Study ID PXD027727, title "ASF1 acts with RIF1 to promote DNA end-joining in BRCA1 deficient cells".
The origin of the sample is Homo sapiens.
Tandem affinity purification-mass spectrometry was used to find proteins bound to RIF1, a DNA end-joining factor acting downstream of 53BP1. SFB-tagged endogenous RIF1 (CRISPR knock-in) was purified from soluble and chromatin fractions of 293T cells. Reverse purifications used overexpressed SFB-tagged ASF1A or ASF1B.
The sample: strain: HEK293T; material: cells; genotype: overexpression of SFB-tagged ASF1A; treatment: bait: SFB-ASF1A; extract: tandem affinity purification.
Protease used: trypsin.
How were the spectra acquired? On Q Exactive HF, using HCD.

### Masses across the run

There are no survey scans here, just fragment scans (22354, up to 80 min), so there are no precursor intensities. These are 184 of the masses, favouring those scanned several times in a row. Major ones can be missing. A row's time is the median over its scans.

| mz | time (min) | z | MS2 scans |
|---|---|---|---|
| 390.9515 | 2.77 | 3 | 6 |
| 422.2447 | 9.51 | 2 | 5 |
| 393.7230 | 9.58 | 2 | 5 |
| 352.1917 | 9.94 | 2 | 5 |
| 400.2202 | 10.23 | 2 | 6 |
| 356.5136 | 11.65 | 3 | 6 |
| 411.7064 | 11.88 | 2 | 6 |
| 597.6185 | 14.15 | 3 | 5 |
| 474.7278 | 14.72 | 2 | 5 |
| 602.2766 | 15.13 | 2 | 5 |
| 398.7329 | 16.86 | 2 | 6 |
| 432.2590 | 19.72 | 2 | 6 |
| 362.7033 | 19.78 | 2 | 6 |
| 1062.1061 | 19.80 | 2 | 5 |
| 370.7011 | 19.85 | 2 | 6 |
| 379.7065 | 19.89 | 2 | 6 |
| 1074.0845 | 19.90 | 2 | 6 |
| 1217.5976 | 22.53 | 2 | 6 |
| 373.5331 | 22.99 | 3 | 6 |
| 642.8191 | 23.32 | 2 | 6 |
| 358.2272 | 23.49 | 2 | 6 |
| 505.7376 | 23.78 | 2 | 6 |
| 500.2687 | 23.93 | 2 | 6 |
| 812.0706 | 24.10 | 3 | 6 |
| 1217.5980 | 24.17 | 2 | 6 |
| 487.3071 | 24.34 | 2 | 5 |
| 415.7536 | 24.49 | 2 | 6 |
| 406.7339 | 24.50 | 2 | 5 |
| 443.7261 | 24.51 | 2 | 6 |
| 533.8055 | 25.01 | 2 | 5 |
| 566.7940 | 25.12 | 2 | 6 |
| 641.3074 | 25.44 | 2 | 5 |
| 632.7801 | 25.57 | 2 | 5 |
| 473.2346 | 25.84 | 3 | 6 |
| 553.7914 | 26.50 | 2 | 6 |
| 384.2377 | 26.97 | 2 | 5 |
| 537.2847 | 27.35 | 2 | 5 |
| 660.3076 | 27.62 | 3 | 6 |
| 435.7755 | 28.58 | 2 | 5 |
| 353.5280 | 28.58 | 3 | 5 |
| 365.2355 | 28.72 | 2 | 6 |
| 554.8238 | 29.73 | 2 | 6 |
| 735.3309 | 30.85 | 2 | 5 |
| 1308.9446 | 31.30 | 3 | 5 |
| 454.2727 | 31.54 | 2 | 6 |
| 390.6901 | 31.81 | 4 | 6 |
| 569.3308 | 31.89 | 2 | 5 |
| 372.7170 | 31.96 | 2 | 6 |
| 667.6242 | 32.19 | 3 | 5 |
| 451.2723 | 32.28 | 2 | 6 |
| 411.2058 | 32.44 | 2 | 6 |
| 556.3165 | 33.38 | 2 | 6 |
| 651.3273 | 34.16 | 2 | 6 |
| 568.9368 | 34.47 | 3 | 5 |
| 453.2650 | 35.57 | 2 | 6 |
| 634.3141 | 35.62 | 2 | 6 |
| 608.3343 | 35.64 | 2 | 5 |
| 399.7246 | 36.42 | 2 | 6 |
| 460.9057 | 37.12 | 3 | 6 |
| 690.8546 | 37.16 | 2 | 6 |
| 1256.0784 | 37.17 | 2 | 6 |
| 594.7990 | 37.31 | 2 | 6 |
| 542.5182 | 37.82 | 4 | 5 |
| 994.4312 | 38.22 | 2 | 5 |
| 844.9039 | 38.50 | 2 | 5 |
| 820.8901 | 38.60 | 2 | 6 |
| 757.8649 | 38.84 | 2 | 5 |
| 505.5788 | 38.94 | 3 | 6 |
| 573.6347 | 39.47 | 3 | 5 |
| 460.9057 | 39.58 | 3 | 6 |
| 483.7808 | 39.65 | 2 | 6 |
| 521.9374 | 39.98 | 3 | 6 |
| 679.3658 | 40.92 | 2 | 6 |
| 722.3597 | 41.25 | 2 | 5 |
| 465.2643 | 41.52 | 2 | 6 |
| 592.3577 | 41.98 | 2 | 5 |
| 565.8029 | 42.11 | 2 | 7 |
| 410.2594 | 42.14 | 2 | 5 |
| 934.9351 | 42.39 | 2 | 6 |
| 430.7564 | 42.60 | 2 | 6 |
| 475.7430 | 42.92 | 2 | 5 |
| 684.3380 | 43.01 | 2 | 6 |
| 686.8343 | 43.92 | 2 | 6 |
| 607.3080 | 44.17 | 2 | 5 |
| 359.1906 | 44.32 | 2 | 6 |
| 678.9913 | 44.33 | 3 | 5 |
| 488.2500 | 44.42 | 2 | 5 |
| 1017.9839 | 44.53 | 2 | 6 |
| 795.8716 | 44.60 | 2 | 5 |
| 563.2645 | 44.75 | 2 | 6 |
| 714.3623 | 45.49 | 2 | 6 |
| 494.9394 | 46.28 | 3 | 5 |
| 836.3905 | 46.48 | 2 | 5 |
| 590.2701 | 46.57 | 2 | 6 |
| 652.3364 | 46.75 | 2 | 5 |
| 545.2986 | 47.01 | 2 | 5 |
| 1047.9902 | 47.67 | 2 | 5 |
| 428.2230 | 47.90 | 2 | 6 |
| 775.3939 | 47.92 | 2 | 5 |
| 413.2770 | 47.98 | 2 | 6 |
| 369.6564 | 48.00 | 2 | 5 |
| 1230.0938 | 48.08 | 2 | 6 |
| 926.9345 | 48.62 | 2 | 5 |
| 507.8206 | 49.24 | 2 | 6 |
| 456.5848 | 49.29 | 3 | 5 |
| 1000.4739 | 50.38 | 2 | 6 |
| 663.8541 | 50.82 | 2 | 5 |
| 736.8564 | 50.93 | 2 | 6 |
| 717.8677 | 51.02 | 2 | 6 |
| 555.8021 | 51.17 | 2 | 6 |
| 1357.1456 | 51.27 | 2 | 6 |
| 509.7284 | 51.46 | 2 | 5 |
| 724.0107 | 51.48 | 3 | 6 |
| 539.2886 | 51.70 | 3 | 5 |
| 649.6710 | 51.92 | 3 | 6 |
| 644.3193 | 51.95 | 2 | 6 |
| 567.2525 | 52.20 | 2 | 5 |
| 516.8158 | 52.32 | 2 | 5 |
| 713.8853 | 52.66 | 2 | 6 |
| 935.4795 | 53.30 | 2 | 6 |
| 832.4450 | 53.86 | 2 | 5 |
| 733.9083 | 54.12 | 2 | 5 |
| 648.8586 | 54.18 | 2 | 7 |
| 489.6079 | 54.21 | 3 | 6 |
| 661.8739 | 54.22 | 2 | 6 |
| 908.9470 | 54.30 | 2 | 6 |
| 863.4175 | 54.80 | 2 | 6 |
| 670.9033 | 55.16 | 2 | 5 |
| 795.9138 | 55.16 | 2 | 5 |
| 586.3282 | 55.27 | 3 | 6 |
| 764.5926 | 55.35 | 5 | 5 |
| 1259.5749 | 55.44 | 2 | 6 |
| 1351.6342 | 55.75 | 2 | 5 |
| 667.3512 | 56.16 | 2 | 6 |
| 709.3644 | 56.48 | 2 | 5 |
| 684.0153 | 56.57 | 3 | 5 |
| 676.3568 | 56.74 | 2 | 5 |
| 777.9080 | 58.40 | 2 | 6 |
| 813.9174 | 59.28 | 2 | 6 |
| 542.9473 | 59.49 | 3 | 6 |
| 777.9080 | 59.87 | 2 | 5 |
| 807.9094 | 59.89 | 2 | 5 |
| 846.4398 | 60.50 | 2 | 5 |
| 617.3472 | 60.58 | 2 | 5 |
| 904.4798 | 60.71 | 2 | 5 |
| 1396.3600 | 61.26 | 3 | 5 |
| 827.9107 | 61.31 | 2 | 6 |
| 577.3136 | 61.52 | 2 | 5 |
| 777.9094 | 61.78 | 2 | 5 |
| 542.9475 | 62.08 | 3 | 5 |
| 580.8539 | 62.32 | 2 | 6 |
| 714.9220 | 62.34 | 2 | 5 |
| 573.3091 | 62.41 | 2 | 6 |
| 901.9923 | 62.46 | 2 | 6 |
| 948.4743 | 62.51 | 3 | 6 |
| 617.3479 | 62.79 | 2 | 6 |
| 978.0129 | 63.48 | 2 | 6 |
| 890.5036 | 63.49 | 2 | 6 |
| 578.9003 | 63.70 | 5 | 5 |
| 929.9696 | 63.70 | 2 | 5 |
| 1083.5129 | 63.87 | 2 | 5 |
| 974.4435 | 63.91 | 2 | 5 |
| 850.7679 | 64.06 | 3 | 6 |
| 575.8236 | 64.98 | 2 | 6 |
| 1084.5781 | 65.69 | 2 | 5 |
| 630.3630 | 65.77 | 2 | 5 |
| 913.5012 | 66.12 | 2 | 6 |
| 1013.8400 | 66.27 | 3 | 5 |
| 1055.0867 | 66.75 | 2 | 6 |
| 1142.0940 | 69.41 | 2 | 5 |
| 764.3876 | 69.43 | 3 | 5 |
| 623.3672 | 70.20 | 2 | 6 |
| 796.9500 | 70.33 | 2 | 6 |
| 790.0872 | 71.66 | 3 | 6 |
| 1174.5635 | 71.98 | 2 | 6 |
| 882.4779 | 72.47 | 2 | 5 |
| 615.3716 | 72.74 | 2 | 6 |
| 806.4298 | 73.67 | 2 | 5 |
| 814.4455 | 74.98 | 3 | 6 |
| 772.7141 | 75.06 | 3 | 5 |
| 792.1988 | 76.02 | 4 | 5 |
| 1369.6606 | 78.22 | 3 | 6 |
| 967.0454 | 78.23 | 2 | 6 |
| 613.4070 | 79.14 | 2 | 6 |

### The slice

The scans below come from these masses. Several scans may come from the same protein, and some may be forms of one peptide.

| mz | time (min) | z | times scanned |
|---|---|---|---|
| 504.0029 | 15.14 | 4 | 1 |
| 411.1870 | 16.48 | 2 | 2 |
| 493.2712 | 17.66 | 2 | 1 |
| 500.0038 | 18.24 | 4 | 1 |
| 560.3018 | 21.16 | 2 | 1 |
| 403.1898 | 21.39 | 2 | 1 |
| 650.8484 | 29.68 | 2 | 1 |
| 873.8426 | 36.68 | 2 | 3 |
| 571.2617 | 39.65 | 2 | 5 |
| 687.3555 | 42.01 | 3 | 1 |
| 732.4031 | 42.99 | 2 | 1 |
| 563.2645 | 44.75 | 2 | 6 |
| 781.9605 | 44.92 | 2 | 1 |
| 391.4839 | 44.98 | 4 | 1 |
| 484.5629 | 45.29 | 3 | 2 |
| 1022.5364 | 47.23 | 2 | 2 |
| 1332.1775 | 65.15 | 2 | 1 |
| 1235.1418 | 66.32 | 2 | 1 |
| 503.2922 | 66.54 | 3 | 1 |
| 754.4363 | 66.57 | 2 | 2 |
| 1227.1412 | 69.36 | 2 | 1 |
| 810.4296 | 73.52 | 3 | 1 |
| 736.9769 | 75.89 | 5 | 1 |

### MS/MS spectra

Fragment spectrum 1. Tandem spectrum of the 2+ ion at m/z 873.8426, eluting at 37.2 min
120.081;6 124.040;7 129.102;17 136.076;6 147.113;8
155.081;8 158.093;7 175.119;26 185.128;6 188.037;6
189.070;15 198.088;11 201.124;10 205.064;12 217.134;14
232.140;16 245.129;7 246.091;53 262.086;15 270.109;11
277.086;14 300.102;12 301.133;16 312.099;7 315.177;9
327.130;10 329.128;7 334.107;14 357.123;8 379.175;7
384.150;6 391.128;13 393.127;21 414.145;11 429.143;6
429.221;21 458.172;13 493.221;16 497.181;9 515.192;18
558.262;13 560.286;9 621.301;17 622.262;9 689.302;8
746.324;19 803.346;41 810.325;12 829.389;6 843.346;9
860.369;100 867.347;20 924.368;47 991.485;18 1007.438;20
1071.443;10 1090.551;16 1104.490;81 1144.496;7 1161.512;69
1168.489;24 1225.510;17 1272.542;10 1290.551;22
Fragment matches: 175.119 -> y1 +R, 232.140 -> y2 +G, 379.175 -> y3 +M[Oxidation], 493.221 -> y4 +N, 622.262 -> y5 +E, 810.325 -> y7 +GM, 867.347 -> y8 +G, 924.368 -> y9 +G, 1071.443 -> y10 +F, 1168.489 -> y11 +P, 1225.510 -> y12 +G, 205.064 -> b2 +M[Oxidation]G, 262.086 -> b3 +G, 393.127 -> b4 +M, 158.093 -> y1-NH3, 315.177 -> y3-CH4SO, 429.221 -> y4-CH4SO, 558.262 -> y5-CH4SO, 689.302 -> y6-CH4SO, 746.324 -> y7-CH4SO, 803.346 -> y8-CH4SO, 860.369 -> y9-CH4SO, 1007.438 -> y10-CH4SO, 1104.490 -> y11-CH4SO, 1161.512 -> y12-CH4SO, 1290.551 -> y13-CH4SO, 198.088 -> b3-CH4SO, 329.128 -> b4-CH4SO, 458.172 -> b5-CH4SO, 515.192 -> b6-CH4SO, 246.091 -> GGM internal, 391.128 -> ENM[Oxidation] internal, 120.081 -> immonium F
Candidate peptides:
- M[Oxidation]GGMEGPFGGGMENM[Oxidation]GR, probability 65%
- MGGM[Oxidation]EGPFGGGMENM[Oxidation]GR, probability 35%

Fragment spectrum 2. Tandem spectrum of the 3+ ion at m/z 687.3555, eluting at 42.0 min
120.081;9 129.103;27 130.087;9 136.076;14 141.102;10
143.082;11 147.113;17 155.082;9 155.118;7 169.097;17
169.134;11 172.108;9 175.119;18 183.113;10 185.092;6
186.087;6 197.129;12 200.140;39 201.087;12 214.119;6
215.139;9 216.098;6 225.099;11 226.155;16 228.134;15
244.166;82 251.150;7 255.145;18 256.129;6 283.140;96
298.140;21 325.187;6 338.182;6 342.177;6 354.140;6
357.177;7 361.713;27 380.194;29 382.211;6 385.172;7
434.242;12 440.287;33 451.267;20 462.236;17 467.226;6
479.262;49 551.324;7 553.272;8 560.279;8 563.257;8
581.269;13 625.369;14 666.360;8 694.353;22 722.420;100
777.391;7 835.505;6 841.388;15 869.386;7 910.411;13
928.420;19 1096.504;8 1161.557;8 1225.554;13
Fragment matches: 147.113 -> y1 +K, 244.166 -> y2 +P, 440.287 -> y4 +PV, 625.369 -> y6 +GQ, 722.420 -> y7 +P, 361.713 -> y7^2+, 835.505 -> y8 +I, 228.134 -> b2 +NL, 357.177 -> b3 +E, 581.269 -> b5 +SH, 694.353 -> b6 +L, 841.388 -> b7 +M[Oxidation], 928.420 -> b8 +S, 1096.504 -> b10 +PA, 1225.554 -> b11 +E, 129.103 -> y1-H2O, 130.087 -> y1-NH3, 226.155 -> y2-H2O, 551.324 -> y5-NH3, 563.257 -> b5-H2O, 777.391 -> b7-CH4SO, 910.411 -> b8-H2O, 1161.557 -> b11-CH4SO, 200.140 -> a2, 553.272 -> a5, 666.360 -> a6, 141.102 -> PA-CO internal, 155.082 -> PG internal, 169.097 -> PA internal, 169.134 -> PV-CO internal, 185.092 -> SP internal, 186.087 -> GQ internal, 197.129 -> PV internal, 201.087 -> AE internal, 225.099 -> SH internal, 251.150 -> HL internal, 256.129 -> SPA internal, 283.140 -> PGQ internal, 298.140 -> PAE internal, 325.187 -> QPV internal, 338.182 -> SHL internal, 354.140 -> ESH internal, 380.194 -> PGQP internal, 382.211 -> GQPV internal, 385.172 -> SPAE internal, 467.226 -> LESH internal, 479.262 -> PGQPV internal
Candidate peptides:
- NLESHLM[Oxidation]SPAEIPGQPVPK, probability 99%

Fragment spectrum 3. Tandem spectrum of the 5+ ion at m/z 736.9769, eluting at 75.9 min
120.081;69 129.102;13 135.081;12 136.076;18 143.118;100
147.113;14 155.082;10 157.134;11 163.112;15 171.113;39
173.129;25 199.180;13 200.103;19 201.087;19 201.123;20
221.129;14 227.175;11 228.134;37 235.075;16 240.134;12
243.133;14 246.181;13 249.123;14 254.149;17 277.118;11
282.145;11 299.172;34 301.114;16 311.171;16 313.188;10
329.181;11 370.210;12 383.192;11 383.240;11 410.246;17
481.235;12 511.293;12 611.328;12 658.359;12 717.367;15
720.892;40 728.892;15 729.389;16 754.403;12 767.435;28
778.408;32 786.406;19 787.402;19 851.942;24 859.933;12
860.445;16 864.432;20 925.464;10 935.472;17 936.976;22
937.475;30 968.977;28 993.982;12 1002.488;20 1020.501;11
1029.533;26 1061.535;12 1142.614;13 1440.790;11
Fragment matches: 147.113 -> y1 +K, 246.181 -> y2 +V, 383.240 -> y3 +H, 611.328 -> y5 +PM, 767.435 -> y6 +R, 1029.533 -> y8 +FD, 1142.614 -> y9 +L, 1440.790 -> y12 +GQL, 720.892 -> y12^2+, 778.408 -> y13^2+ +N[Deamidated], 851.942 -> y14^2+ +F, 925.464 -> y15^2+ +M[Oxidation], 968.977 -> y16^2+ +S, 171.113 -> b2 +GI, 228.134 -> b3 +G, 329.181 -> b4 +T, 1020.501 -> b10, 129.102 -> y1-H2O, 936.976 -> y16-CH4SO^2+, 311.171 -> b4-H2O, 511.293 -> b6-H2O, 658.359 -> b7-H2O, 787.402 -> b8-H2O, 143.118 -> a2, 173.129 -> TV-CO internal, 199.180 -> LL-CO internal, 200.103 -> QA internal, 201.087 -> EA internal, 201.123 -> TV internal, 221.129 -> TF-CO internal, 227.175 -> LL internal, 235.075 -> SM[Oxidation] internal, 243.133 -> IE internal, 249.123 -> TF internal, 277.118 -> FE internal, 299.172 -> AVQ internal, 301.114 -> N[Deamidated]GQ internal, 313.188 -> QAI internal, 370.210 -> AVQA internal, 120.081 -> immonium F, 937.475 -> y16-CH4SO^2+ 13C
Candidate peptides:
- GIGTVTFEQSIEAVQAISM[Oxidation]FN[Deamidated]GQLLFDRPMHVK, probability 99%

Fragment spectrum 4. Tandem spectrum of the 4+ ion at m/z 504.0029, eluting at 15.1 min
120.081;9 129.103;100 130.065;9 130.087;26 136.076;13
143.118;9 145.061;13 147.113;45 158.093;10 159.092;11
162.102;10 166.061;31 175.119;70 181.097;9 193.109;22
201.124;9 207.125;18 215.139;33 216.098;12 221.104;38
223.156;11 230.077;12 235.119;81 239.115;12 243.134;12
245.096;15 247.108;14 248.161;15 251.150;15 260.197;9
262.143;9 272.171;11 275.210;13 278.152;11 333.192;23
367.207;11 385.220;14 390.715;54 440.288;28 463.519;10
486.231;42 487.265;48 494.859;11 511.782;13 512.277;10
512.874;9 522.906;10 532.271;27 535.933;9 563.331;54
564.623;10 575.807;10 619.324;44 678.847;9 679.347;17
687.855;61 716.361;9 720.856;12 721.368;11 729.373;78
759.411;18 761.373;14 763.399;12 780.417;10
Fragment matches: 175.119 -> y1 +R, 487.265 -> y4 +PSQ, 780.417 -> y6 +HR, 390.715 -> y6^2+, 511.782 -> y8^2+ +LE, 575.807 -> y9^2+ +Q, 619.324 -> y10^2+ +S, 687.855 -> y11^2+ +H, 761.373 -> y12^2+ +M[Oxidation], 145.061 -> b2 +SG, 158.093 -> y1-NH3, 763.399 -> y6-NH3, 678.847 -> y11-H2O^2+, 679.347 -> y11-NH3^2+, 729.373 -> y12-CH4SO^2+
Candidate peptides:
- SGLPHM[Oxidation]HSQLEHRPSQR, probability 99%

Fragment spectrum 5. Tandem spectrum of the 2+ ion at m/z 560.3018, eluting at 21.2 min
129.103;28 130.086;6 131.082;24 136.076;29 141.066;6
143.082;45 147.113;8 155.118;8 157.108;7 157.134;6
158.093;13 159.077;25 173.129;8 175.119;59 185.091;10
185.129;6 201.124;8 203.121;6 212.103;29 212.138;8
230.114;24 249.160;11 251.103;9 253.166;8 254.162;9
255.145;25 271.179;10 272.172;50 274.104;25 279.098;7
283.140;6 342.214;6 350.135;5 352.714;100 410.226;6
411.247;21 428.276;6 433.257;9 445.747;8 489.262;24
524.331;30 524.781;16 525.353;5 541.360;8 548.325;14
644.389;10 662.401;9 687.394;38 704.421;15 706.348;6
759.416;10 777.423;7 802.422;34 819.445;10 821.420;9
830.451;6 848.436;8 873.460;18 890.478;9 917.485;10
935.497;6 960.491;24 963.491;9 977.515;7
Fragment matches: 175.119 -> y1 +R, 272.172 -> y2 +P, 428.276 -> y3 +R, 541.360 -> y4 +L, 704.421 -> y5 +Y, 352.714 -> y5^2+, 819.445 -> y6 +D, 410.226 -> y6^2+, 890.478 -> y7 +A, 445.747 -> y7^2+, 977.515 -> y8 +S, 489.262 -> y8^2+, 524.781 -> y9^2+ +A, 143.082 -> b2 +AA, 230.114 -> b3 +S, 157.108 -> y1-H2O, 158.093 -> y1-NH3, 254.162 -> y2-H2O, 255.145 -> y2-NH3, 411.247 -> y3-NH3, 524.331 -> y4-NH3, 687.394 -> y5-NH3, 802.422 -> y6-NH3, 873.460 -> y7-NH3, 960.491 -> y8-NH3, 212.103 -> b3-H2O, 283.140 -> b4-H2O, 131.082 -> AS-CO internal, 141.066 -> AS-H2O internal, 159.077 -> AS internal, 251.103 -> DY-CO internal, 274.104 -> SAD internal, 279.098 -> DY internal, 350.135 -> ADY internal, 433.257 -> YLR internal, 136.076 -> immonium Y
Candidate peptides:
- AASADYLRPR, probability 99%

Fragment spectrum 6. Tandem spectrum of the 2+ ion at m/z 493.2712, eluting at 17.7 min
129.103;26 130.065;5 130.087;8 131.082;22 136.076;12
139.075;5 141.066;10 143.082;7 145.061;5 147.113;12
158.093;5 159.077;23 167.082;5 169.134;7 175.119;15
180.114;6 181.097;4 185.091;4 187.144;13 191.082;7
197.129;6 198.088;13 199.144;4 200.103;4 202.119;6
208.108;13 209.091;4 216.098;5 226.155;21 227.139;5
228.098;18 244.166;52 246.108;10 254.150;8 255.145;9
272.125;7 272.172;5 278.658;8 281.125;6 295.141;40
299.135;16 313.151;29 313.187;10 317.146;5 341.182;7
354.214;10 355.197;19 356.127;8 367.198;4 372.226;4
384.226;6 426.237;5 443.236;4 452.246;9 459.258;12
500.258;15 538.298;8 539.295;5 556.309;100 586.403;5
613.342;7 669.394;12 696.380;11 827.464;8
Fragment matches: 147.113 -> y1 +K, 244.166 -> y2 +P, 372.226 -> y3 +Q, 459.258 -> y4 +S, 556.309 -> y5 +P, 278.658 -> y5^2+, 669.394 -> y6 +L, 827.464 -> y8 +GT, 159.077 -> b2 +AS, 216.098 -> b3 +G, 317.146 -> b4 +T, 129.103 -> y1-H2O, 130.087 -> y1-NH3, 226.155 -> y2-H2O, 227.139 -> y2-NH3, 354.214 -> y3-H2O, 355.197 -> y3-NH3, 538.298 -> y5-H2O, 141.066 -> b2-H2O, 198.088 -> b3-H2O, 299.135 -> b4-H2O, 131.082 -> a2, 145.061 -> SG internal, 167.082 -> PS-H2O internal, 185.091 -> PS internal, 228.098 -> SGT-H2O internal, 246.108 -> SGT internal, 295.141 -> PSQ-H2O internal, 313.151 -> PSQ internal, 426.237 -> LPSQ internal
Candidate peptides:
- ASGTLPSQPK, probability 99%

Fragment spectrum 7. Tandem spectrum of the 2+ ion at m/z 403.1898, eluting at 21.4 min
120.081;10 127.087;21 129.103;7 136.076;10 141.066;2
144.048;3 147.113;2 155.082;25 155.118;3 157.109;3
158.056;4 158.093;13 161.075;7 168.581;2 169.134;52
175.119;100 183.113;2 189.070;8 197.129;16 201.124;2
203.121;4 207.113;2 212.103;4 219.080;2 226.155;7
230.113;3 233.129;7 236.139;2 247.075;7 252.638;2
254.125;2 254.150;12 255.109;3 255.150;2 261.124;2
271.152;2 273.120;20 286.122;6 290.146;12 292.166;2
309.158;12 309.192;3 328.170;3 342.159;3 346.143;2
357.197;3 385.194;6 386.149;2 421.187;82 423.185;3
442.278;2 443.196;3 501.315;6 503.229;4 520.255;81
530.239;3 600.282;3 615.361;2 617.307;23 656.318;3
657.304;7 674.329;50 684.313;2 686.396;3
Fragment matches: 175.119 -> y1 +R, 290.146 -> y2 +D, 421.187 -> y3 +M, 520.255 -> y4 +V, 617.307 -> y5 +P, 309.158 -> y5^2+, 674.329 -> y6 +G, 189.070 -> b2 +MG, 286.122 -> b3 +P, 385.194 -> b4 +V, 157.109 -> y1-H2O, 158.093 -> y1-NH3, 273.120 -> y2-NH3, 503.229 -> y4-NH3, 600.282 -> y5-NH3, 656.318 -> y6-H2O, 657.304 -> y6-NH3, 161.075 -> a2, 357.197 -> a4, 127.087 -> GP-CO internal, 155.082 -> GP internal, 169.134 -> PV-CO internal, 197.129 -> PV internal, 219.080 -> MD-CO internal, 247.075 -> MD internal, 254.150 -> GPV internal, 328.170 -> PVM internal, 346.143 -> VMD internal, 443.196 -> PVMD internal
Candidate peptides:
- MGPVMDR, probability 99%

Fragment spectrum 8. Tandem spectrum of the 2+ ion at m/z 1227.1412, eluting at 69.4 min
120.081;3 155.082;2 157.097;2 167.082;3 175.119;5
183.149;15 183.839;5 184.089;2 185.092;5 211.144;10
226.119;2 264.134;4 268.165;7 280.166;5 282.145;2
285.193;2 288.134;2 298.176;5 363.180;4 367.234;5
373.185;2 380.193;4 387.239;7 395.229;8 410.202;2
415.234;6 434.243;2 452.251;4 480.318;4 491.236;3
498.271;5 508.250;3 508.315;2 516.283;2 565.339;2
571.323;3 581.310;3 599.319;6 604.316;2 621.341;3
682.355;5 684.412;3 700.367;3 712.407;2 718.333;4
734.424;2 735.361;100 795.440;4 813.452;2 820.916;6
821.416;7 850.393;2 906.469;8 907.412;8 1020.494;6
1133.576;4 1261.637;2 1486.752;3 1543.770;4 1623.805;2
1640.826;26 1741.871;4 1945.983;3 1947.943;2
Fragment matches: 175.119 -> y1 +R, 363.180 -> y3 +GM, 491.236 -> y4 +Q, 735.361 -> y6 +PF, 850.393 -> y7 +D, 907.412 -> y8 +G, 1020.494 -> y9 +L, 1133.576 -> y10 +L, 1261.637 -> y11 +Q, 1486.752 -> y13 +PQ, 1543.770 -> y14 +G, 1640.826 -> y15 +P, 820.916 -> y15^2+, 1741.871 -> y16 +T, 211.144 -> b2 +IP, 298.176 -> b3 +S, 395.229 -> b4 +P, 508.315 -> b5 +I, 565.339 -> b6 +G, 712.407 -> b7 +F, 813.452 -> b8 +T, 718.333 -> y6-NH3, 1623.805 -> y15-NH3, 280.166 -> b3-H2O, 795.440 -> b8-H2O, 183.149 -> a2, 367.234 -> a4, 480.318 -> a5, 684.412 -> a7, 155.082 -> PG internal, 157.097 -> PS-CO internal, 167.082 -> PS-H2O internal, 185.092 -> PS internal, 226.119 -> PQ internal, 264.134 -> PSP-H2O internal, 268.165 -> PIG internal, 282.145 -> PSP internal, 373.185 -> PFQ internal, 380.193 -> PGPQ internal, 415.234 -> PIGF internal, 452.251 -> PSPIG internal, 508.250 -> PGPQQ internal, 516.283 -> PIGFT internal, 599.319 -> PSPIGF internal, 621.341 -> PGPQQL internal, 120.081 -> immonium F, 821.416 -> y15^2+ 13C
Candidate peptides:
- IPSPIGFTPGPQQLLGDPFQGMR, probability 99%

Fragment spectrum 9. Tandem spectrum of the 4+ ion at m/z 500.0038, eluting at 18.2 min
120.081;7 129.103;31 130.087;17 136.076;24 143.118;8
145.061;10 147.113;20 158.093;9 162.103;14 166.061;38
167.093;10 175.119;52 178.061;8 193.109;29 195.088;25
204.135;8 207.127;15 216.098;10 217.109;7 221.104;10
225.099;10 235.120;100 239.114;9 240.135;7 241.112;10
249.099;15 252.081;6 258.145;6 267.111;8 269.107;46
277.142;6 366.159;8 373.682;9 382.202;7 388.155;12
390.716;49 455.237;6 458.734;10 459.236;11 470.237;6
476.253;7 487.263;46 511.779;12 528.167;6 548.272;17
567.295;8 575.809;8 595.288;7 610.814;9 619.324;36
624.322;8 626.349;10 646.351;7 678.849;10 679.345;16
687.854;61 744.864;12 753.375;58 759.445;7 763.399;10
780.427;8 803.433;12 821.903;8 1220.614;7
Against scan 4, the neutral mass is about 16.00 Da lighter. Shared peaks include that scan's y1, y4, y6, y6^2+, y8^2+, y9^2+, y10^2+ and y11^2+. Moved by the same mass, divided by the ion's charge: scan 4's y12^2+ to 753.375.
Fragment matches: 175.119 -> y1 +R, 487.263 -> y4 +PSQ, 780.427 -> y6 +HR, 390.716 -> y6^2+, 455.237 -> y7^2+ +E, 511.779 -> y8^2+ +L, 575.809 -> y9^2+ +Q, 619.324 -> y10^2+ +S, 687.854 -> y11^2+ +H, 753.375 -> y12^2+ +M, 821.903 -> y13^2+ +H, 548.272 -> y13^3+, 145.061 -> b2 +SG, 258.145 -> b3 +L, 158.093 -> y1-NH3, 470.237 -> y4-NH3, 763.399 -> y6-NH3, 382.202 -> y6-NH3^2+, 567.295 -> y9-NH3^2+, 1220.614 -> y10-NH3, 610.814 -> y10-NH3^2+, 678.849 -> y11-H2O^2+, 679.345 -> y11-NH3^2+, 744.864 -> y12-NH3^2+, 240.135 -> b3-H2O, 216.098 -> SQ internal, 225.099 -> HS internal, 235.120 -> PH internal, 239.114 -> EH-CO internal, 241.112 -> HM-CO internal, 249.099 -> EH-H2O internal, 267.111 -> EH internal, 269.107 -> HM internal, 366.159 -> PHM internal
Candidate peptides:
- SGLPHMHSQLEHRPSQR, probability 99%

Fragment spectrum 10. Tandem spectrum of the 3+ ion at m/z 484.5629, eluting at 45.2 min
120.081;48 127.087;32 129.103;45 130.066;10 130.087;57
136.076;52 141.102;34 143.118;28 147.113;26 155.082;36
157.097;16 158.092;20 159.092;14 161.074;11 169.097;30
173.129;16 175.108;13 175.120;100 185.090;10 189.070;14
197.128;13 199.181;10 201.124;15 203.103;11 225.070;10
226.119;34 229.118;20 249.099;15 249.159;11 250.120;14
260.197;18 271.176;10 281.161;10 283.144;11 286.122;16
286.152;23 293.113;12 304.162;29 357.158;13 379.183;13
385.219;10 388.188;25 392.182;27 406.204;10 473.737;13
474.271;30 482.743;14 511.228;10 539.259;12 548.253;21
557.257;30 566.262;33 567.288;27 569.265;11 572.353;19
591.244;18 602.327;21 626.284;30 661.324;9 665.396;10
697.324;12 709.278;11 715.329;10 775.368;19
Fragment matches: nothing assigned
Candidate peptides: no reliable match

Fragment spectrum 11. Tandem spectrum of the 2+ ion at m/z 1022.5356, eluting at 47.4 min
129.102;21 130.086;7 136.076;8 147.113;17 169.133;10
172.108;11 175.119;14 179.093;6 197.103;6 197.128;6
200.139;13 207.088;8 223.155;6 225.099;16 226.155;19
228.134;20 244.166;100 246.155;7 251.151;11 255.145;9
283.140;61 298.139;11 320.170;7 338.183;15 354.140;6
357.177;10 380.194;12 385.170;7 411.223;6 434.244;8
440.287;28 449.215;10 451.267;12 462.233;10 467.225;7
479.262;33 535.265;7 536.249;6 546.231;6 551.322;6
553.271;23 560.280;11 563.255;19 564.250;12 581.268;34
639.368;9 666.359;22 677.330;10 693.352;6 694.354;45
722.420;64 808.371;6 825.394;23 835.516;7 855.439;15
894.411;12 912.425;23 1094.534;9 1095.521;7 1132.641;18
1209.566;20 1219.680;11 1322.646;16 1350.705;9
Against scan 2, this peptide measures about 15.99 Da lighter. Recurring here: that scan's b2, b3, b5, b6, y1, y2, y4 and y7. Moved by the same mass: that scan's b7 to 825.394, b8 to 912.425, b11 to 1209.566.
Fragment matches: 147.113 -> y1 +K, 244.166 -> y2 +P, 440.287 -> y4 +PV, 722.420 -> y7 +PGQ, 1132.641 -> y11, 1219.680 -> y12 +S, 1350.705 -> y13 +M, 228.134 -> b2 +NL, 357.177 -> b3 +E, 581.268 -> b5 +SH, 694.354 -> b6 +L, 825.394 -> b7 +M, 912.425 -> b8 +S, 1209.566 -> b11 +PAE, 1322.646 -> b12 +I, 129.102 -> y1-H2O, 130.086 -> y1-NH3, 226.155 -> y2-H2O, 551.322 -> y5-NH3, 563.255 -> b5-H2O, 677.330 -> b6-NH3, 808.371 -> b7-NH3, 894.411 -> b8-H2O, 200.139 -> a2, 553.271 -> a5, 666.359 -> a6, 169.133 -> PV-CO internal, 197.103 -> SH-CO internal, 197.128 -> PV internal, 207.088 -> SH-H2O internal, 223.155 -> HL-CO internal, 225.099 -> SH internal, 251.151 -> HL internal, 283.140 -> PGQ internal, 298.139 -> PAE internal, 320.170 -> SHL-H2O internal, 338.183 -> SHL internal, 354.140 -> ESH internal, 380.194 -> PGQP internal, 385.170 -> SPAE internal, 411.223 -> PAEI internal, 467.225 -> LESH internal, 479.262 -> PGQPV internal
Candidate peptides:
- NLESHLMSPAEIPGQPVPK, probability 99%

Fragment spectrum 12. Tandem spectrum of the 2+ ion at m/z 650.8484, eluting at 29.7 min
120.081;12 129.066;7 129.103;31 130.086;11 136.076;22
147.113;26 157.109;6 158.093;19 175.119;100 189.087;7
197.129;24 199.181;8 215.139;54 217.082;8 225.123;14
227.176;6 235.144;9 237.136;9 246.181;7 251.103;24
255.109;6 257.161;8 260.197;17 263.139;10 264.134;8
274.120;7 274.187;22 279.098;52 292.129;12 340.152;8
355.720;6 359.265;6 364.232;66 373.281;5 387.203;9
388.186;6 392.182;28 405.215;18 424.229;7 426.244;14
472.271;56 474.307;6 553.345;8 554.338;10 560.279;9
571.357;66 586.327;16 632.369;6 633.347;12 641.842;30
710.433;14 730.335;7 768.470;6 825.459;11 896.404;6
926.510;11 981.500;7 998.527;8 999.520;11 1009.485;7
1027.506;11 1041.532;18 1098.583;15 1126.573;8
Fragment matches: 175.119 -> y1 +R, 274.187 -> y2 +V, 474.307 -> y4 +SL, 571.357 -> y5 +P, 364.232 -> y6^2+ +R, 472.271 -> y8^2+ +TD, 586.327 -> y10^2+ +LD, 730.335 -> b6, 1027.506 -> b9 +PSL, 1126.573 -> b10 +V, 157.109 -> y1-H2O, 158.093 -> y1-NH3, 257.161 -> y2-NH3, 553.345 -> y5-H2O, 710.433 -> y6-NH3, 355.720 -> y6-NH3^2+, 825.459 -> y7-NH3, 926.510 -> y8-NH3, 1041.532 -> y9-NH3, 225.123 -> b2-H2O, 340.152 -> b3-H2O, 896.404 -> b8-H2O, 215.139 -> a2, 1098.583 -> a10, 641.842 -> precursor-H2O^2+, 189.087 -> DT-CO internal, 217.082 -> DT internal
Candidate peptides:
- ELDTDRPSLVR, probability 99%

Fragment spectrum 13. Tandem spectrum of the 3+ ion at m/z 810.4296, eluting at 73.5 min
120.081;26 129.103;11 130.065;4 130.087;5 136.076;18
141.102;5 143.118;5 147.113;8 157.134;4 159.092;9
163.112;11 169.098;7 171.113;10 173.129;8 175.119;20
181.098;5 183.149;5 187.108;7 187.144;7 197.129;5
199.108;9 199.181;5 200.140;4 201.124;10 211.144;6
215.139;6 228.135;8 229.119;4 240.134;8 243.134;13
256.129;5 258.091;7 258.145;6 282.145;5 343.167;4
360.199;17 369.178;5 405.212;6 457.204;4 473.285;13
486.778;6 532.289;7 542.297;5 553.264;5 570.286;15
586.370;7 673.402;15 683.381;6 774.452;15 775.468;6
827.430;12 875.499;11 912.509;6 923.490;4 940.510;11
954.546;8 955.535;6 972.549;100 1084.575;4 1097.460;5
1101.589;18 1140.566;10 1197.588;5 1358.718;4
Fragment matches: 175.119 -> y1 +R, 360.199 -> y3 +GQ, 473.285 -> y4 +L, 586.370 -> y5 +L, 673.402 -> y6 +S, 774.452 -> y7 +T, 875.499 -> y8 +T, 972.549 -> y9 +P, 486.778 -> y9^2+, 1101.589 -> y10 +E, 1358.718 -> y13 +GSL, 169.098 -> b2 +PA, 256.129 -> b3 +S, 343.167 -> b4 +S, 457.204 -> b5 +N, 570.286 -> b6 +L, 683.381 -> b7 +L, 827.430 -> b9 +SG, 940.510 -> b10 +L, 954.546 -> y9-H2O, 955.535 -> y9-NH3, 1084.575 -> y10-NH3, 542.297 -> y10-H2O^2+, 553.264 -> b6-NH3, 923.490 -> b10-NH3, 1197.588 -> b13-H2O, 141.102 -> a2, 228.135 -> a3, 143.118 -> GL-CO internal, 171.113 -> GL internal, 173.129 -> LS-CO internal, 181.098 -> PT-H2O internal, 199.108 -> PT internal, 201.124 -> LS internal, 215.139 -> LE-CO internal, 240.134 -> LSG-H2O internal, 243.134 -> LE internal, 258.145 -> LSG internal
Candidate peptides:
- PASSNLLSGLMGSLEPTTSLLGQR, probability 99%

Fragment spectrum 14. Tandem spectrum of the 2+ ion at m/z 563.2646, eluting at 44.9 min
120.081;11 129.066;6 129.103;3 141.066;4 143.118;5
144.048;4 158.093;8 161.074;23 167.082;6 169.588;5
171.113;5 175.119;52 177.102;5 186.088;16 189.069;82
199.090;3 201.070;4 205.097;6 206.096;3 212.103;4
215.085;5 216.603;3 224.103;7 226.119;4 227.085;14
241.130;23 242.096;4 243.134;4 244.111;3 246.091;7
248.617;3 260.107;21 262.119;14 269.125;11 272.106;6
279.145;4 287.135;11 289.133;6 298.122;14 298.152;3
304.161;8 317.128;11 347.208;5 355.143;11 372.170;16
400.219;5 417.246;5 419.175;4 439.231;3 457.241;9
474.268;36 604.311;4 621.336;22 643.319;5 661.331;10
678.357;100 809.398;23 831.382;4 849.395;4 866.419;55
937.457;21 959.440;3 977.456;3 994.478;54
Fragment matches: 175.119 -> y1 +R, 304.161 -> y2 +E, 417.246 -> y3 +L, 474.268 -> y4 +G, 621.336 -> y5 +F, 678.357 -> y6 +G, 809.398 -> y7 +M, 866.419 -> y8 +G, 937.457 -> y9 +A, 994.478 -> y10 +G, 189.069 -> b2 +MG, 260.107 -> b3 +A, 317.128 -> b4 +G, 158.093 -> y1-NH3, 287.135 -> y2-NH3, 400.219 -> y3-NH3, 457.241 -> y4-NH3, 604.311 -> y5-NH3, 661.331 -> y6-NH3, 849.395 -> y8-NH3, 977.456 -> y10-NH3, 242.096 -> b3-H2O, 161.074 -> a2, 289.133 -> a4, 129.066 -> GA internal, 143.118 -> GL-CO internal, 171.113 -> GL internal, 177.102 -> GF-CO internal, 186.088 -> GAG internal, 205.097 -> GF internal, 243.134 -> LE internal, 246.091 -> GMG internal, 262.119 -> GFG internal, 120.081 -> immonium F
Candidate peptides:
- MGAGMGFGLER, probability 99%

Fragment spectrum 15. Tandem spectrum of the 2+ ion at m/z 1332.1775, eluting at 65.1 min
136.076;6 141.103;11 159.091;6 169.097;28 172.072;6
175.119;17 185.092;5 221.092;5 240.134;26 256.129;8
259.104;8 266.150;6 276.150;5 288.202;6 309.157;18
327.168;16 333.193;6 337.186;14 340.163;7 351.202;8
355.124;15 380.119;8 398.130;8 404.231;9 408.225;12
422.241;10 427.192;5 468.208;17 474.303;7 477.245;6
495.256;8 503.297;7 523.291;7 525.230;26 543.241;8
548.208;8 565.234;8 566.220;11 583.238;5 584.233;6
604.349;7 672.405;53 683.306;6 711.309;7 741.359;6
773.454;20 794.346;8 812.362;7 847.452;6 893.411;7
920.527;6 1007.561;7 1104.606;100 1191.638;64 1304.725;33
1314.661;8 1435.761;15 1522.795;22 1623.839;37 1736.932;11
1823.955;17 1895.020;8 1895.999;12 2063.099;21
Fragment matches: 175.119 -> y1 +R, 288.202 -> y2 +I, 474.303 -> y4 +SV, 672.405 -> y6 +PT, 773.454 -> y7 +T, 920.527 -> y8 +F, 1007.561 -> y9 +S, 1104.606 -> y10 +P, 1191.638 -> y11 +S, 1304.725 -> y12 +L, 1435.761 -> y13 +M, 1522.795 -> y14 +S, 1623.839 -> y15 +T, 1736.932 -> y16 +I, 1823.955 -> y17 +S, 1895.020 -> y18 +A, 2063.099 -> y20 +PA, 172.072 -> b2 +GN, 259.104 -> b3 +S, 584.233 -> b7-NH3, 141.103 -> PA-CO internal, 169.097 -> PA internal, 185.092 -> SP internal, 240.134 -> APA internal, 256.129 -> SPA internal, 266.150 -> PAP internal, 327.168 -> PAAS internal, 337.186 -> PAPA internal, 408.225 -> PAPAA internal, 495.256 -> PAPAAS internal
Candidate peptides:
- GNSSSPAPAASITSMLSPSFTPTSVIR, probability 99%

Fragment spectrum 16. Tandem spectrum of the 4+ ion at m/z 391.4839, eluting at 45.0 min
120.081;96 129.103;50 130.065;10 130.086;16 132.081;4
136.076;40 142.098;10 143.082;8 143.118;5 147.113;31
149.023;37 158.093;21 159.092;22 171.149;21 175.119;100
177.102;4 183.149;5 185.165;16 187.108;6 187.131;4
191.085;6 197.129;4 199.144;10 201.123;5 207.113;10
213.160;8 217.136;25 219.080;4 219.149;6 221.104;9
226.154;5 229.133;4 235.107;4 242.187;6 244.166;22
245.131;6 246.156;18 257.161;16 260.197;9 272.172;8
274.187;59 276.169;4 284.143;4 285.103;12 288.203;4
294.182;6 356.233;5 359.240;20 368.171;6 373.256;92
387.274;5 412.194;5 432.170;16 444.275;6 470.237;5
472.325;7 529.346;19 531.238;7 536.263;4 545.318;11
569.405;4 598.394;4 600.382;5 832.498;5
Fragment matches: 175.119 -> y1 +R, 274.187 -> y2 +V, 373.256 -> y3 +V, 187.131 -> y3^2+, 472.325 -> y4 +V, 529.346 -> y5 +G, 600.382 -> y6 +A, 242.187 -> b2 +KL, 598.394 -> b5 +KEV, 832.498 -> b7 +FS, 158.093 -> y1-NH3, 257.161 -> y2-NH3, 356.233 -> y3-NH3, 171.149 -> VV-CO internal, 191.085 -> SM-CO internal, 199.144 -> VV internal, 207.113 -> FS-CO internal, 219.080 -> SM internal, 235.107 -> FS internal, 120.081 -> immonium F
Candidate peptides:
- KLKEVFSMAGVVVR, probability 99%

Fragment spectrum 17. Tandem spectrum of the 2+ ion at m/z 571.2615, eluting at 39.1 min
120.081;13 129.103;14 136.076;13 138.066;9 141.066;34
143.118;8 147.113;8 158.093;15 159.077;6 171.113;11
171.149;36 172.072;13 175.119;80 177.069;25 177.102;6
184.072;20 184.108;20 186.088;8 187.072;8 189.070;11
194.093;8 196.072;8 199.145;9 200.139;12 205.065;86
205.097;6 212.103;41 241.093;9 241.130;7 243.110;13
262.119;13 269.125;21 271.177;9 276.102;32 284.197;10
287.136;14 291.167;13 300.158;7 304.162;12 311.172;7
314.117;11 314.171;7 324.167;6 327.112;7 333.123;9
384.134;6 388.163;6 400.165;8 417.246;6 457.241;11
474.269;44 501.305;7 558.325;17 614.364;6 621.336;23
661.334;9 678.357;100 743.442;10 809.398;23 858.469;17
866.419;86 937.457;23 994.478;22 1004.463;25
Relative to scan 14, this peptide measures about 15.99 Da heavier. Shared peaks include scan 14's y3, y4, y5, y6, y7, y8, y9 and y10. Shifted by that mass: that scan's b2 to 205.065, b3 to 276.102, b4 to 333.123.
Fragment matches: 175.119 -> y1 +R, 304.162 -> y2 +E, 417.246 -> y3 +L, 474.269 -> y4 +G, 621.336 -> y5 +F, 311.172 -> y5^2+, 678.357 -> y6 +G, 809.398 -> y7 +M, 866.419 -> y8 +G, 937.457 -> y9 +A, 994.478 -> y10 +G, 205.065 -> b2 +M[Oxidation]G, 276.102 -> b3 +A, 333.123 -> b4 +G, 158.093 -> y1-NH3, 287.136 -> y2-NH3, 457.241 -> y4-NH3, 661.334 -> y6-NH3, 141.066 -> b2-CH4SO, 212.103 -> b3-CH4SO, 269.125 -> b4-CH4SO, 400.165 -> b5-CH4SO, 177.069 -> a2, 143.118 -> GL-CO internal, 171.113 -> GL internal, 177.102 -> GF-CO internal, 186.088 -> GAG internal, 189.070 -> GM internal, 205.097 -> GF internal, 262.119 -> GFG internal, 300.158 -> GLE internal, 120.081 -> immonium F
Candidate peptides:
- M[Oxidation]GAGMGFGLER, probability 99%

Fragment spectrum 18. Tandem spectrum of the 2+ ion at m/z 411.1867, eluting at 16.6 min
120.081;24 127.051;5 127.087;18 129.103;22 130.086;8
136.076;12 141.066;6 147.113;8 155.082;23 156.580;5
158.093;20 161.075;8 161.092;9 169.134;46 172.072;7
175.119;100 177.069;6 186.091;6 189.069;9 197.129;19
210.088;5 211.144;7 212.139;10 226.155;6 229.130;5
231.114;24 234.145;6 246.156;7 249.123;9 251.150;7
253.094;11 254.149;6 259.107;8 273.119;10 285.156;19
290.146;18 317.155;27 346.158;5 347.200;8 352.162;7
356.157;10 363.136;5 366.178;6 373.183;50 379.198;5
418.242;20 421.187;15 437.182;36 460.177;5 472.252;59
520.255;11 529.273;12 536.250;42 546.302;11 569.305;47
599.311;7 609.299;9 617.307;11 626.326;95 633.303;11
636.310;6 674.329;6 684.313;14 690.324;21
Against scan 7, the neutral mass is about 15.99 Da heavier. Recurring here: scan 7's b2, y1 and y2. Moved by the same mass, divided by the ion's charge: scan 7's y3 to 437.182, y4 to 536.250, y5 to 633.303, y5^2+ to 317.155, y6 to 690.324.
Fragment matches: 175.119 -> y1 +R, 290.146 -> y2 +D, 437.182 -> y3 +M[Oxidation], 536.250 -> y4 +V, 633.303 -> y5 +P, 317.155 -> y5^2+, 690.324 -> y6 +G, 189.069 -> b2 +MG, 158.093 -> y1-NH3, 273.119 -> y2-NH3, 373.183 -> y3-CH4SO, 472.252 -> y4-CH4SO, 569.305 -> y5-CH4SO, 285.156 -> y5-CH4SO^2+, 626.326 -> y6-CH4SO, 161.075 -> a2, 254.149 -> GPV internal
Candidate peptides:
- MGPVM[Oxidation]DR, probability 98%

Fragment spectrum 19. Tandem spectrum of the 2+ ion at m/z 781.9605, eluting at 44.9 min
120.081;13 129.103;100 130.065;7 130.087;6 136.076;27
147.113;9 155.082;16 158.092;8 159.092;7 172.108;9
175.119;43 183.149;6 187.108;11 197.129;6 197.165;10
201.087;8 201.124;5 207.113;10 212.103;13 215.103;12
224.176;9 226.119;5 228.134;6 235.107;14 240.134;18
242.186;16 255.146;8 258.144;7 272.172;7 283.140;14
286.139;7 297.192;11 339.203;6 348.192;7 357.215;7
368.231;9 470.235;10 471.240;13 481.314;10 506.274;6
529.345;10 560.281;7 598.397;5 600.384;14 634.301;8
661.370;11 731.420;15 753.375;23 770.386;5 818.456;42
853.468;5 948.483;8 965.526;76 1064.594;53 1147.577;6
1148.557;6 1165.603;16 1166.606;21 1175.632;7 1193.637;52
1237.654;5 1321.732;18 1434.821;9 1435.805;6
Same neutral mass as scan 16, at another charge and at about the same time. Recurring here: scan 16's b2, b5, y1, y5 and y6.
Fragment matches: 175.119 -> y1 +R, 529.345 -> y5, 600.384 -> y6 +A, 731.420 -> y7 +M, 818.456 -> y8 +S, 965.526 -> y9 +F, 1064.594 -> y10 +V, 1193.637 -> y11 +E, 1321.732 -> y12 +K, 661.370 -> y12^2+, 1434.821 -> y13 +L, 242.186 -> b2 +KL, 598.397 -> b5 +KEV, 158.092 -> y1-NH3, 1175.632 -> y11-H2O, 224.176 -> b2-H2O, 481.314 -> b4-H2O, 207.113 -> FS-CO internal, 228.134 -> AGV internal, 235.107 -> FS internal, 240.134 -> KE-H2O internal, 258.144 -> KE internal, 339.203 -> KEV-H2O internal, 357.215 -> KEV internal, 120.081 -> immonium F
Candidate peptides:
- KLKEVFSMAGVVVR, probability 99%

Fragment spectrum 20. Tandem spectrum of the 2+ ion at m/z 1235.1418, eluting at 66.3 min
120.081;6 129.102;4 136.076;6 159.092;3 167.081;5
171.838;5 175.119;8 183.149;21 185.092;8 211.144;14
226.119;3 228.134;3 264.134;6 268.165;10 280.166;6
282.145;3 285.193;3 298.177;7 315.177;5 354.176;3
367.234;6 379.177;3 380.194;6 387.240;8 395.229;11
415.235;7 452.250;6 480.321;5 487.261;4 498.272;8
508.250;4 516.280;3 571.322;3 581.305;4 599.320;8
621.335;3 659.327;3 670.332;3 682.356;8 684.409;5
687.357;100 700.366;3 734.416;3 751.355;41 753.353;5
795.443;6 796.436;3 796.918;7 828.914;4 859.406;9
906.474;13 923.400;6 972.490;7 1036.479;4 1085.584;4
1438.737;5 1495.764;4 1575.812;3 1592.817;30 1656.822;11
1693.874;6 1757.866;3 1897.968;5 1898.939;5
Against scan 8, the neutral mass is about 16.00 Da heavier. Shared peaks include scan 8's b2, b3, b4 and y1. Shifted by that mass: scan 8's y3 to 379.177, y6 to 751.355, y8 to 923.400, y9 to 1036.479, y15 to 1656.822.
Fragment matches: 175.119 -> y1 +R, 379.177 -> y3 +GM[Oxidation], 751.355 -> y6 +PFQ, 923.400 -> y8 +GD, 1036.479 -> y9 +L, 1656.822 -> y15, 828.914 -> y15^2+, 1757.866 -> y16 +T, 211.144 -> b2 +IP, 298.177 -> b3 +S, 395.229 -> b4 +P, 315.177 -> y3-CH4SO, 687.357 -> y6-CH4SO, 859.406 -> y8-CH4SO, 972.490 -> y9-CH4SO, 1438.737 -> y13-CH4SO, 1495.764 -> y14-CH4SO, 1592.817 -> y15-CH4SO, 796.918 -> y15-CH4SO^2+, 1693.874 -> y16-CH4SO, 1897.968 -> y18-CH4SO, 280.166 -> b3-H2O, 795.443 -> b8-H2O, 183.149 -> a2, 367.234 -> a4, 264.134 -> PSP-H2O internal, 268.165 -> PIG internal, 282.145 -> PSP internal, 354.176 -> PQQ internal, 380.194 -> PGPQ internal, 415.235 -> PIGF internal, 452.250 -> PSPIG internal, 508.250 -> PGPQQ internal, 516.280 -> PIGFT internal, 599.320 -> PSPIGF internal, 621.335 -> PGPQQL internal, 120.081 -> immonium F
Candidate peptides:
- IPSPIGFTPGPQQLLGDPFQGM[Oxidation]R, probability 90%

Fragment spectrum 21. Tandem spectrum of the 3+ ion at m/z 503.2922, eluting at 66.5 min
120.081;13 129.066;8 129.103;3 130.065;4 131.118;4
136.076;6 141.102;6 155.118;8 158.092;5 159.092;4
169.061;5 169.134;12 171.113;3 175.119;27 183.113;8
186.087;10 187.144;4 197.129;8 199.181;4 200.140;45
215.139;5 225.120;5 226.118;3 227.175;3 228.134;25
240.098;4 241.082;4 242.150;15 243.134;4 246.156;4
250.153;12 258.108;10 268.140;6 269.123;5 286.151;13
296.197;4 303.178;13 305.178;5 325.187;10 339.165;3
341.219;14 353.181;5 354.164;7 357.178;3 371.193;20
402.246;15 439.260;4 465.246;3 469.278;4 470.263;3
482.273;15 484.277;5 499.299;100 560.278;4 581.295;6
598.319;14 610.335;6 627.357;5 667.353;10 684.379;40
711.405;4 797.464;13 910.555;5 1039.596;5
Fragment matches: 175.119 -> y1 +R, 303.178 -> y2 +Q, 402.246 -> y3 +V, 499.299 -> y4 +P, 250.153 -> y4^2+, 627.357 -> y5 +Q, 684.379 -> y6 +G, 797.464 -> y7 +L, 910.555 -> y8 +L, 1039.596 -> y9 +E, 228.134 -> b2 +NI, 341.219 -> b3 +L, 469.278 -> b4 +Q, 598.319 -> b5 +E, 711.405 -> b6 +L, 158.092 -> y1-NH3, 286.151 -> y2-NH3, 482.273 -> y4-NH3, 610.335 -> y5-NH3, 667.353 -> y6-NH3, 581.295 -> b5-NH3, 200.140 -> a2, 169.134 -> PV-CO internal, 171.113 -> LG internal, 186.087 -> GQ internal, 197.129 -> PV internal, 199.181 -> IL-CO internal, 215.139 -> EL-CO internal, 226.118 -> QP internal, 227.175 -> IL internal, 240.098 -> QE-H2O internal, 242.150 -> LQ internal, 243.134 -> EL internal, 258.108 -> QE internal, 325.187 -> QPV internal, 353.181 -> LQE-H2O internal, 371.193 -> LQE internal, 484.277 -> ILQE internal
Candidate peptides:
- NILQELLGQPVQR, probability 99%

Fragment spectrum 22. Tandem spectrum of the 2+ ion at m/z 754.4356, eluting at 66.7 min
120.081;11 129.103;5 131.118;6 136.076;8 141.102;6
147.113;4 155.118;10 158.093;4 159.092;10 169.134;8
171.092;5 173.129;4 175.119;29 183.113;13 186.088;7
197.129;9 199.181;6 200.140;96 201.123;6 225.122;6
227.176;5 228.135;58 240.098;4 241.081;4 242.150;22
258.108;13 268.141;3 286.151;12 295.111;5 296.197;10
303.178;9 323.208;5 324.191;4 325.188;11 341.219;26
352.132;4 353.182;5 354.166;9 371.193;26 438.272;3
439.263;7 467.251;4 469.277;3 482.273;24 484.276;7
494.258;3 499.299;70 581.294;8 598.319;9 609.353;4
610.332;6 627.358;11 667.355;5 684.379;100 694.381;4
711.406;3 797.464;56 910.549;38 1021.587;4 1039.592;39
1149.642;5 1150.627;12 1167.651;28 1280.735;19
Same neutral mass as scan 21, at another charge and at about the same time. The peaks in common include that scan's y1, y2, y4, y5, y6, y7, y8 and y9.
Fragment matches: 175.119 -> y1 +R, 303.178 -> y2 +Q, 499.299 -> y4 +PV, 627.358 -> y5 +Q, 684.379 -> y6 +G, 797.464 -> y7 +L, 910.549 -> y8 +L, 1039.592 -> y9 +E, 1167.651 -> y10 +Q, 1280.735 -> y11 +L, 228.135 -> b2 +NI, 341.219 -> b3 +L, 469.277 -> b4 +Q, 598.319 -> b5 +E, 711.406 -> b6 +L, 158.093 -> y1-NH3, 286.151 -> y2-NH3, 482.273 -> y4-NH3, 610.332 -> y5-NH3, 667.355 -> y6-NH3, 1021.587 -> y9-H2O, 1149.642 -> y10-H2O, 1150.627 -> y10-NH3, 323.208 -> b3-H2O, 324.191 -> b3-NH3, 581.294 -> b5-NH3, 694.381 -> b6-NH3, 200.140 -> a2, 169.134 -> PV-CO internal, 186.088 -> GQ internal, 197.129 -> PV internal, 199.181 -> IL-CO internal, 227.176 -> IL internal, 240.098 -> QE-H2O internal, 242.150 -> LQ internal, 258.108 -> QE internal, 325.188 -> QPV internal, 353.182 -> LQE-H2O internal, 371.193 -> LQE internal, 484.276 -> ILQE internal
Candidate peptides:
- NILQELLGQPVQR, probability 99%

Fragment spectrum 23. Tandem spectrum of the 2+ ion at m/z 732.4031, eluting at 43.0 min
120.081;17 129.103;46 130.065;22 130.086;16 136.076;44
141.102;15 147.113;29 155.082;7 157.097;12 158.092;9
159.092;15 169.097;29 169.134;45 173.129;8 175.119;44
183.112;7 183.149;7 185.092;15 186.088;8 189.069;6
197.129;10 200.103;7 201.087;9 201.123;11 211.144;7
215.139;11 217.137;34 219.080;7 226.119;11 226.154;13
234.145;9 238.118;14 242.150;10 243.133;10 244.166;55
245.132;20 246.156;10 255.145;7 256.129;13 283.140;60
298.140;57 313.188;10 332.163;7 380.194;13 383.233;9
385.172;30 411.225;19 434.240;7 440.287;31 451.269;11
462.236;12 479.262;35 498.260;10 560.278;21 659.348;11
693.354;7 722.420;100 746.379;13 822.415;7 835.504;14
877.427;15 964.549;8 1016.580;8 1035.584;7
Against scan 11, the neutral mass is about 580.27 Da lighter. Shared peaks include that scan's y1, y2, y4 and y7. Shifted by that mass: that scan's b7 to 245.132 (b2 here), b8 to 332.163 (b3 here).
Fragment matches: 147.113 -> y1 +K, 244.166 -> y2 +P, 440.287 -> y4 +PV, 722.420 -> y7 +PGQ, 835.504 -> y8 +I, 964.549 -> y9 +E, 1035.584 -> y10 +A, 245.132 -> b2 +LM, 332.163 -> b3 +S, 129.103 -> y1-H2O, 130.086 -> y1-NH3, 226.154 -> y2-H2O, 217.137 -> a2, 238.118 -> SPA-H2O internal, 256.129 -> SPA internal, 283.140 -> PGQ internal, 298.140 -> PAE internal, 380.194 -> PGQP internal, 385.172 -> SPAE internal, 411.225 -> PAEI internal, 479.262 -> PGQPV internal
Candidate peptides:
- LMSPAEIPGQPVPK, probability 99%

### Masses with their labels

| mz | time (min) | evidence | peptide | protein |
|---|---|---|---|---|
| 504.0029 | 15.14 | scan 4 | SGLPHM[Oxidation]HSQLEHRPSQR | EIF4ENIF1 |
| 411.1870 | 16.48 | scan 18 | MGPVM[Oxidation]DR | HNRNPM |
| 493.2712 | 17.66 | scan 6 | ASGTLPSQPK | EIF4ENIF1 |
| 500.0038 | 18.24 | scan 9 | SGLPHMHSQLEHRPSQR | EIF4ENIF1 |
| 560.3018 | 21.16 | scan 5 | AASADYLRPR | EIF4ENIF1 |
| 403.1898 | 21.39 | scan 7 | MGPVMDR | HNRNPM |
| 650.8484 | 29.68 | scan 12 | ELDTDRPSLVR | EIF4ENIF1 |
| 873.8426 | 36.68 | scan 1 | M[Oxidation]GGMEGPFGGGMENM[Oxidation]GR (site uncertain) | HNRNPM |
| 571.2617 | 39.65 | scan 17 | M[Oxidation]GAGMGFGLER | HNRNPM |
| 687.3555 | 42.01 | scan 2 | NLESHLM[Oxidation]SPAEIPGQPVPK | EIF4ENIF1 |
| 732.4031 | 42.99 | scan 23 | LMSPAEIPGQPVPK | EIF4ENIF1 |
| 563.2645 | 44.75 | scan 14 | MGAGMGFGLER | HNRNPM |
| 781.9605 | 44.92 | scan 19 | KLKEVFSMAGVVVR | HNRNPM |
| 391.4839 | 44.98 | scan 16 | KLKEVFSMAGVVVR | HNRNPM |
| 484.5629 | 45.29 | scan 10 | unlabelled | - |
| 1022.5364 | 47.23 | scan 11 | NLESHLMSPAEIPGQPVPK | EIF4ENIF1 |
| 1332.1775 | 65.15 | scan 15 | GNSSSPAPAASITSMLSPSFTPTSVIR | EIF4ENIF1 |
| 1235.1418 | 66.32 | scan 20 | IPSPIGFTPGPQQLLGDPFQGM[Oxidation]R | EIF4ENIF1 |
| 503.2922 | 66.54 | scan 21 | NILQELLGQPVQR | EIF4ENIF1 |
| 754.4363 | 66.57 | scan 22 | NILQELLGQPVQR | EIF4ENIF1 |
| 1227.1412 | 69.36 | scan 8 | IPSPIGFTPGPQQLLGDPFQGMR | EIF4ENIF1 |
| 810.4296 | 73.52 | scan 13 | PASSNLLSGLMGSLEPTTSLLGQR | EIF4ENIF1 |
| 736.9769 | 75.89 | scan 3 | GIGTVTFEQSIEAVQAISM[Oxidation]FN[Deamidated]GQLLFDRPMHVK | HNRNPM |

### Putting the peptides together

- Scans 1, 3, 7, 14, 16, 17, 18 and 19: 5 peptides of Heterogeneous nuclear ribonucleoprotein M (HNRNPM, P52272). These scans cover residues 219-232, 245-277, 346-362, 486-496 and 544-550 of its 730 residues.
- Scans 2, 4, 5, 6, 8, 9, 11, 12, 13, 15, 20, 21, 22 and 23: 10 peptides of Eukaryotic translation initiation factor 4E transporter (EIF4ENIF1, Q9NRA8). These scans cover residues 86-96, 493-502, 506-561, 575-607, 677-703 and 932-948 of its 985 residues.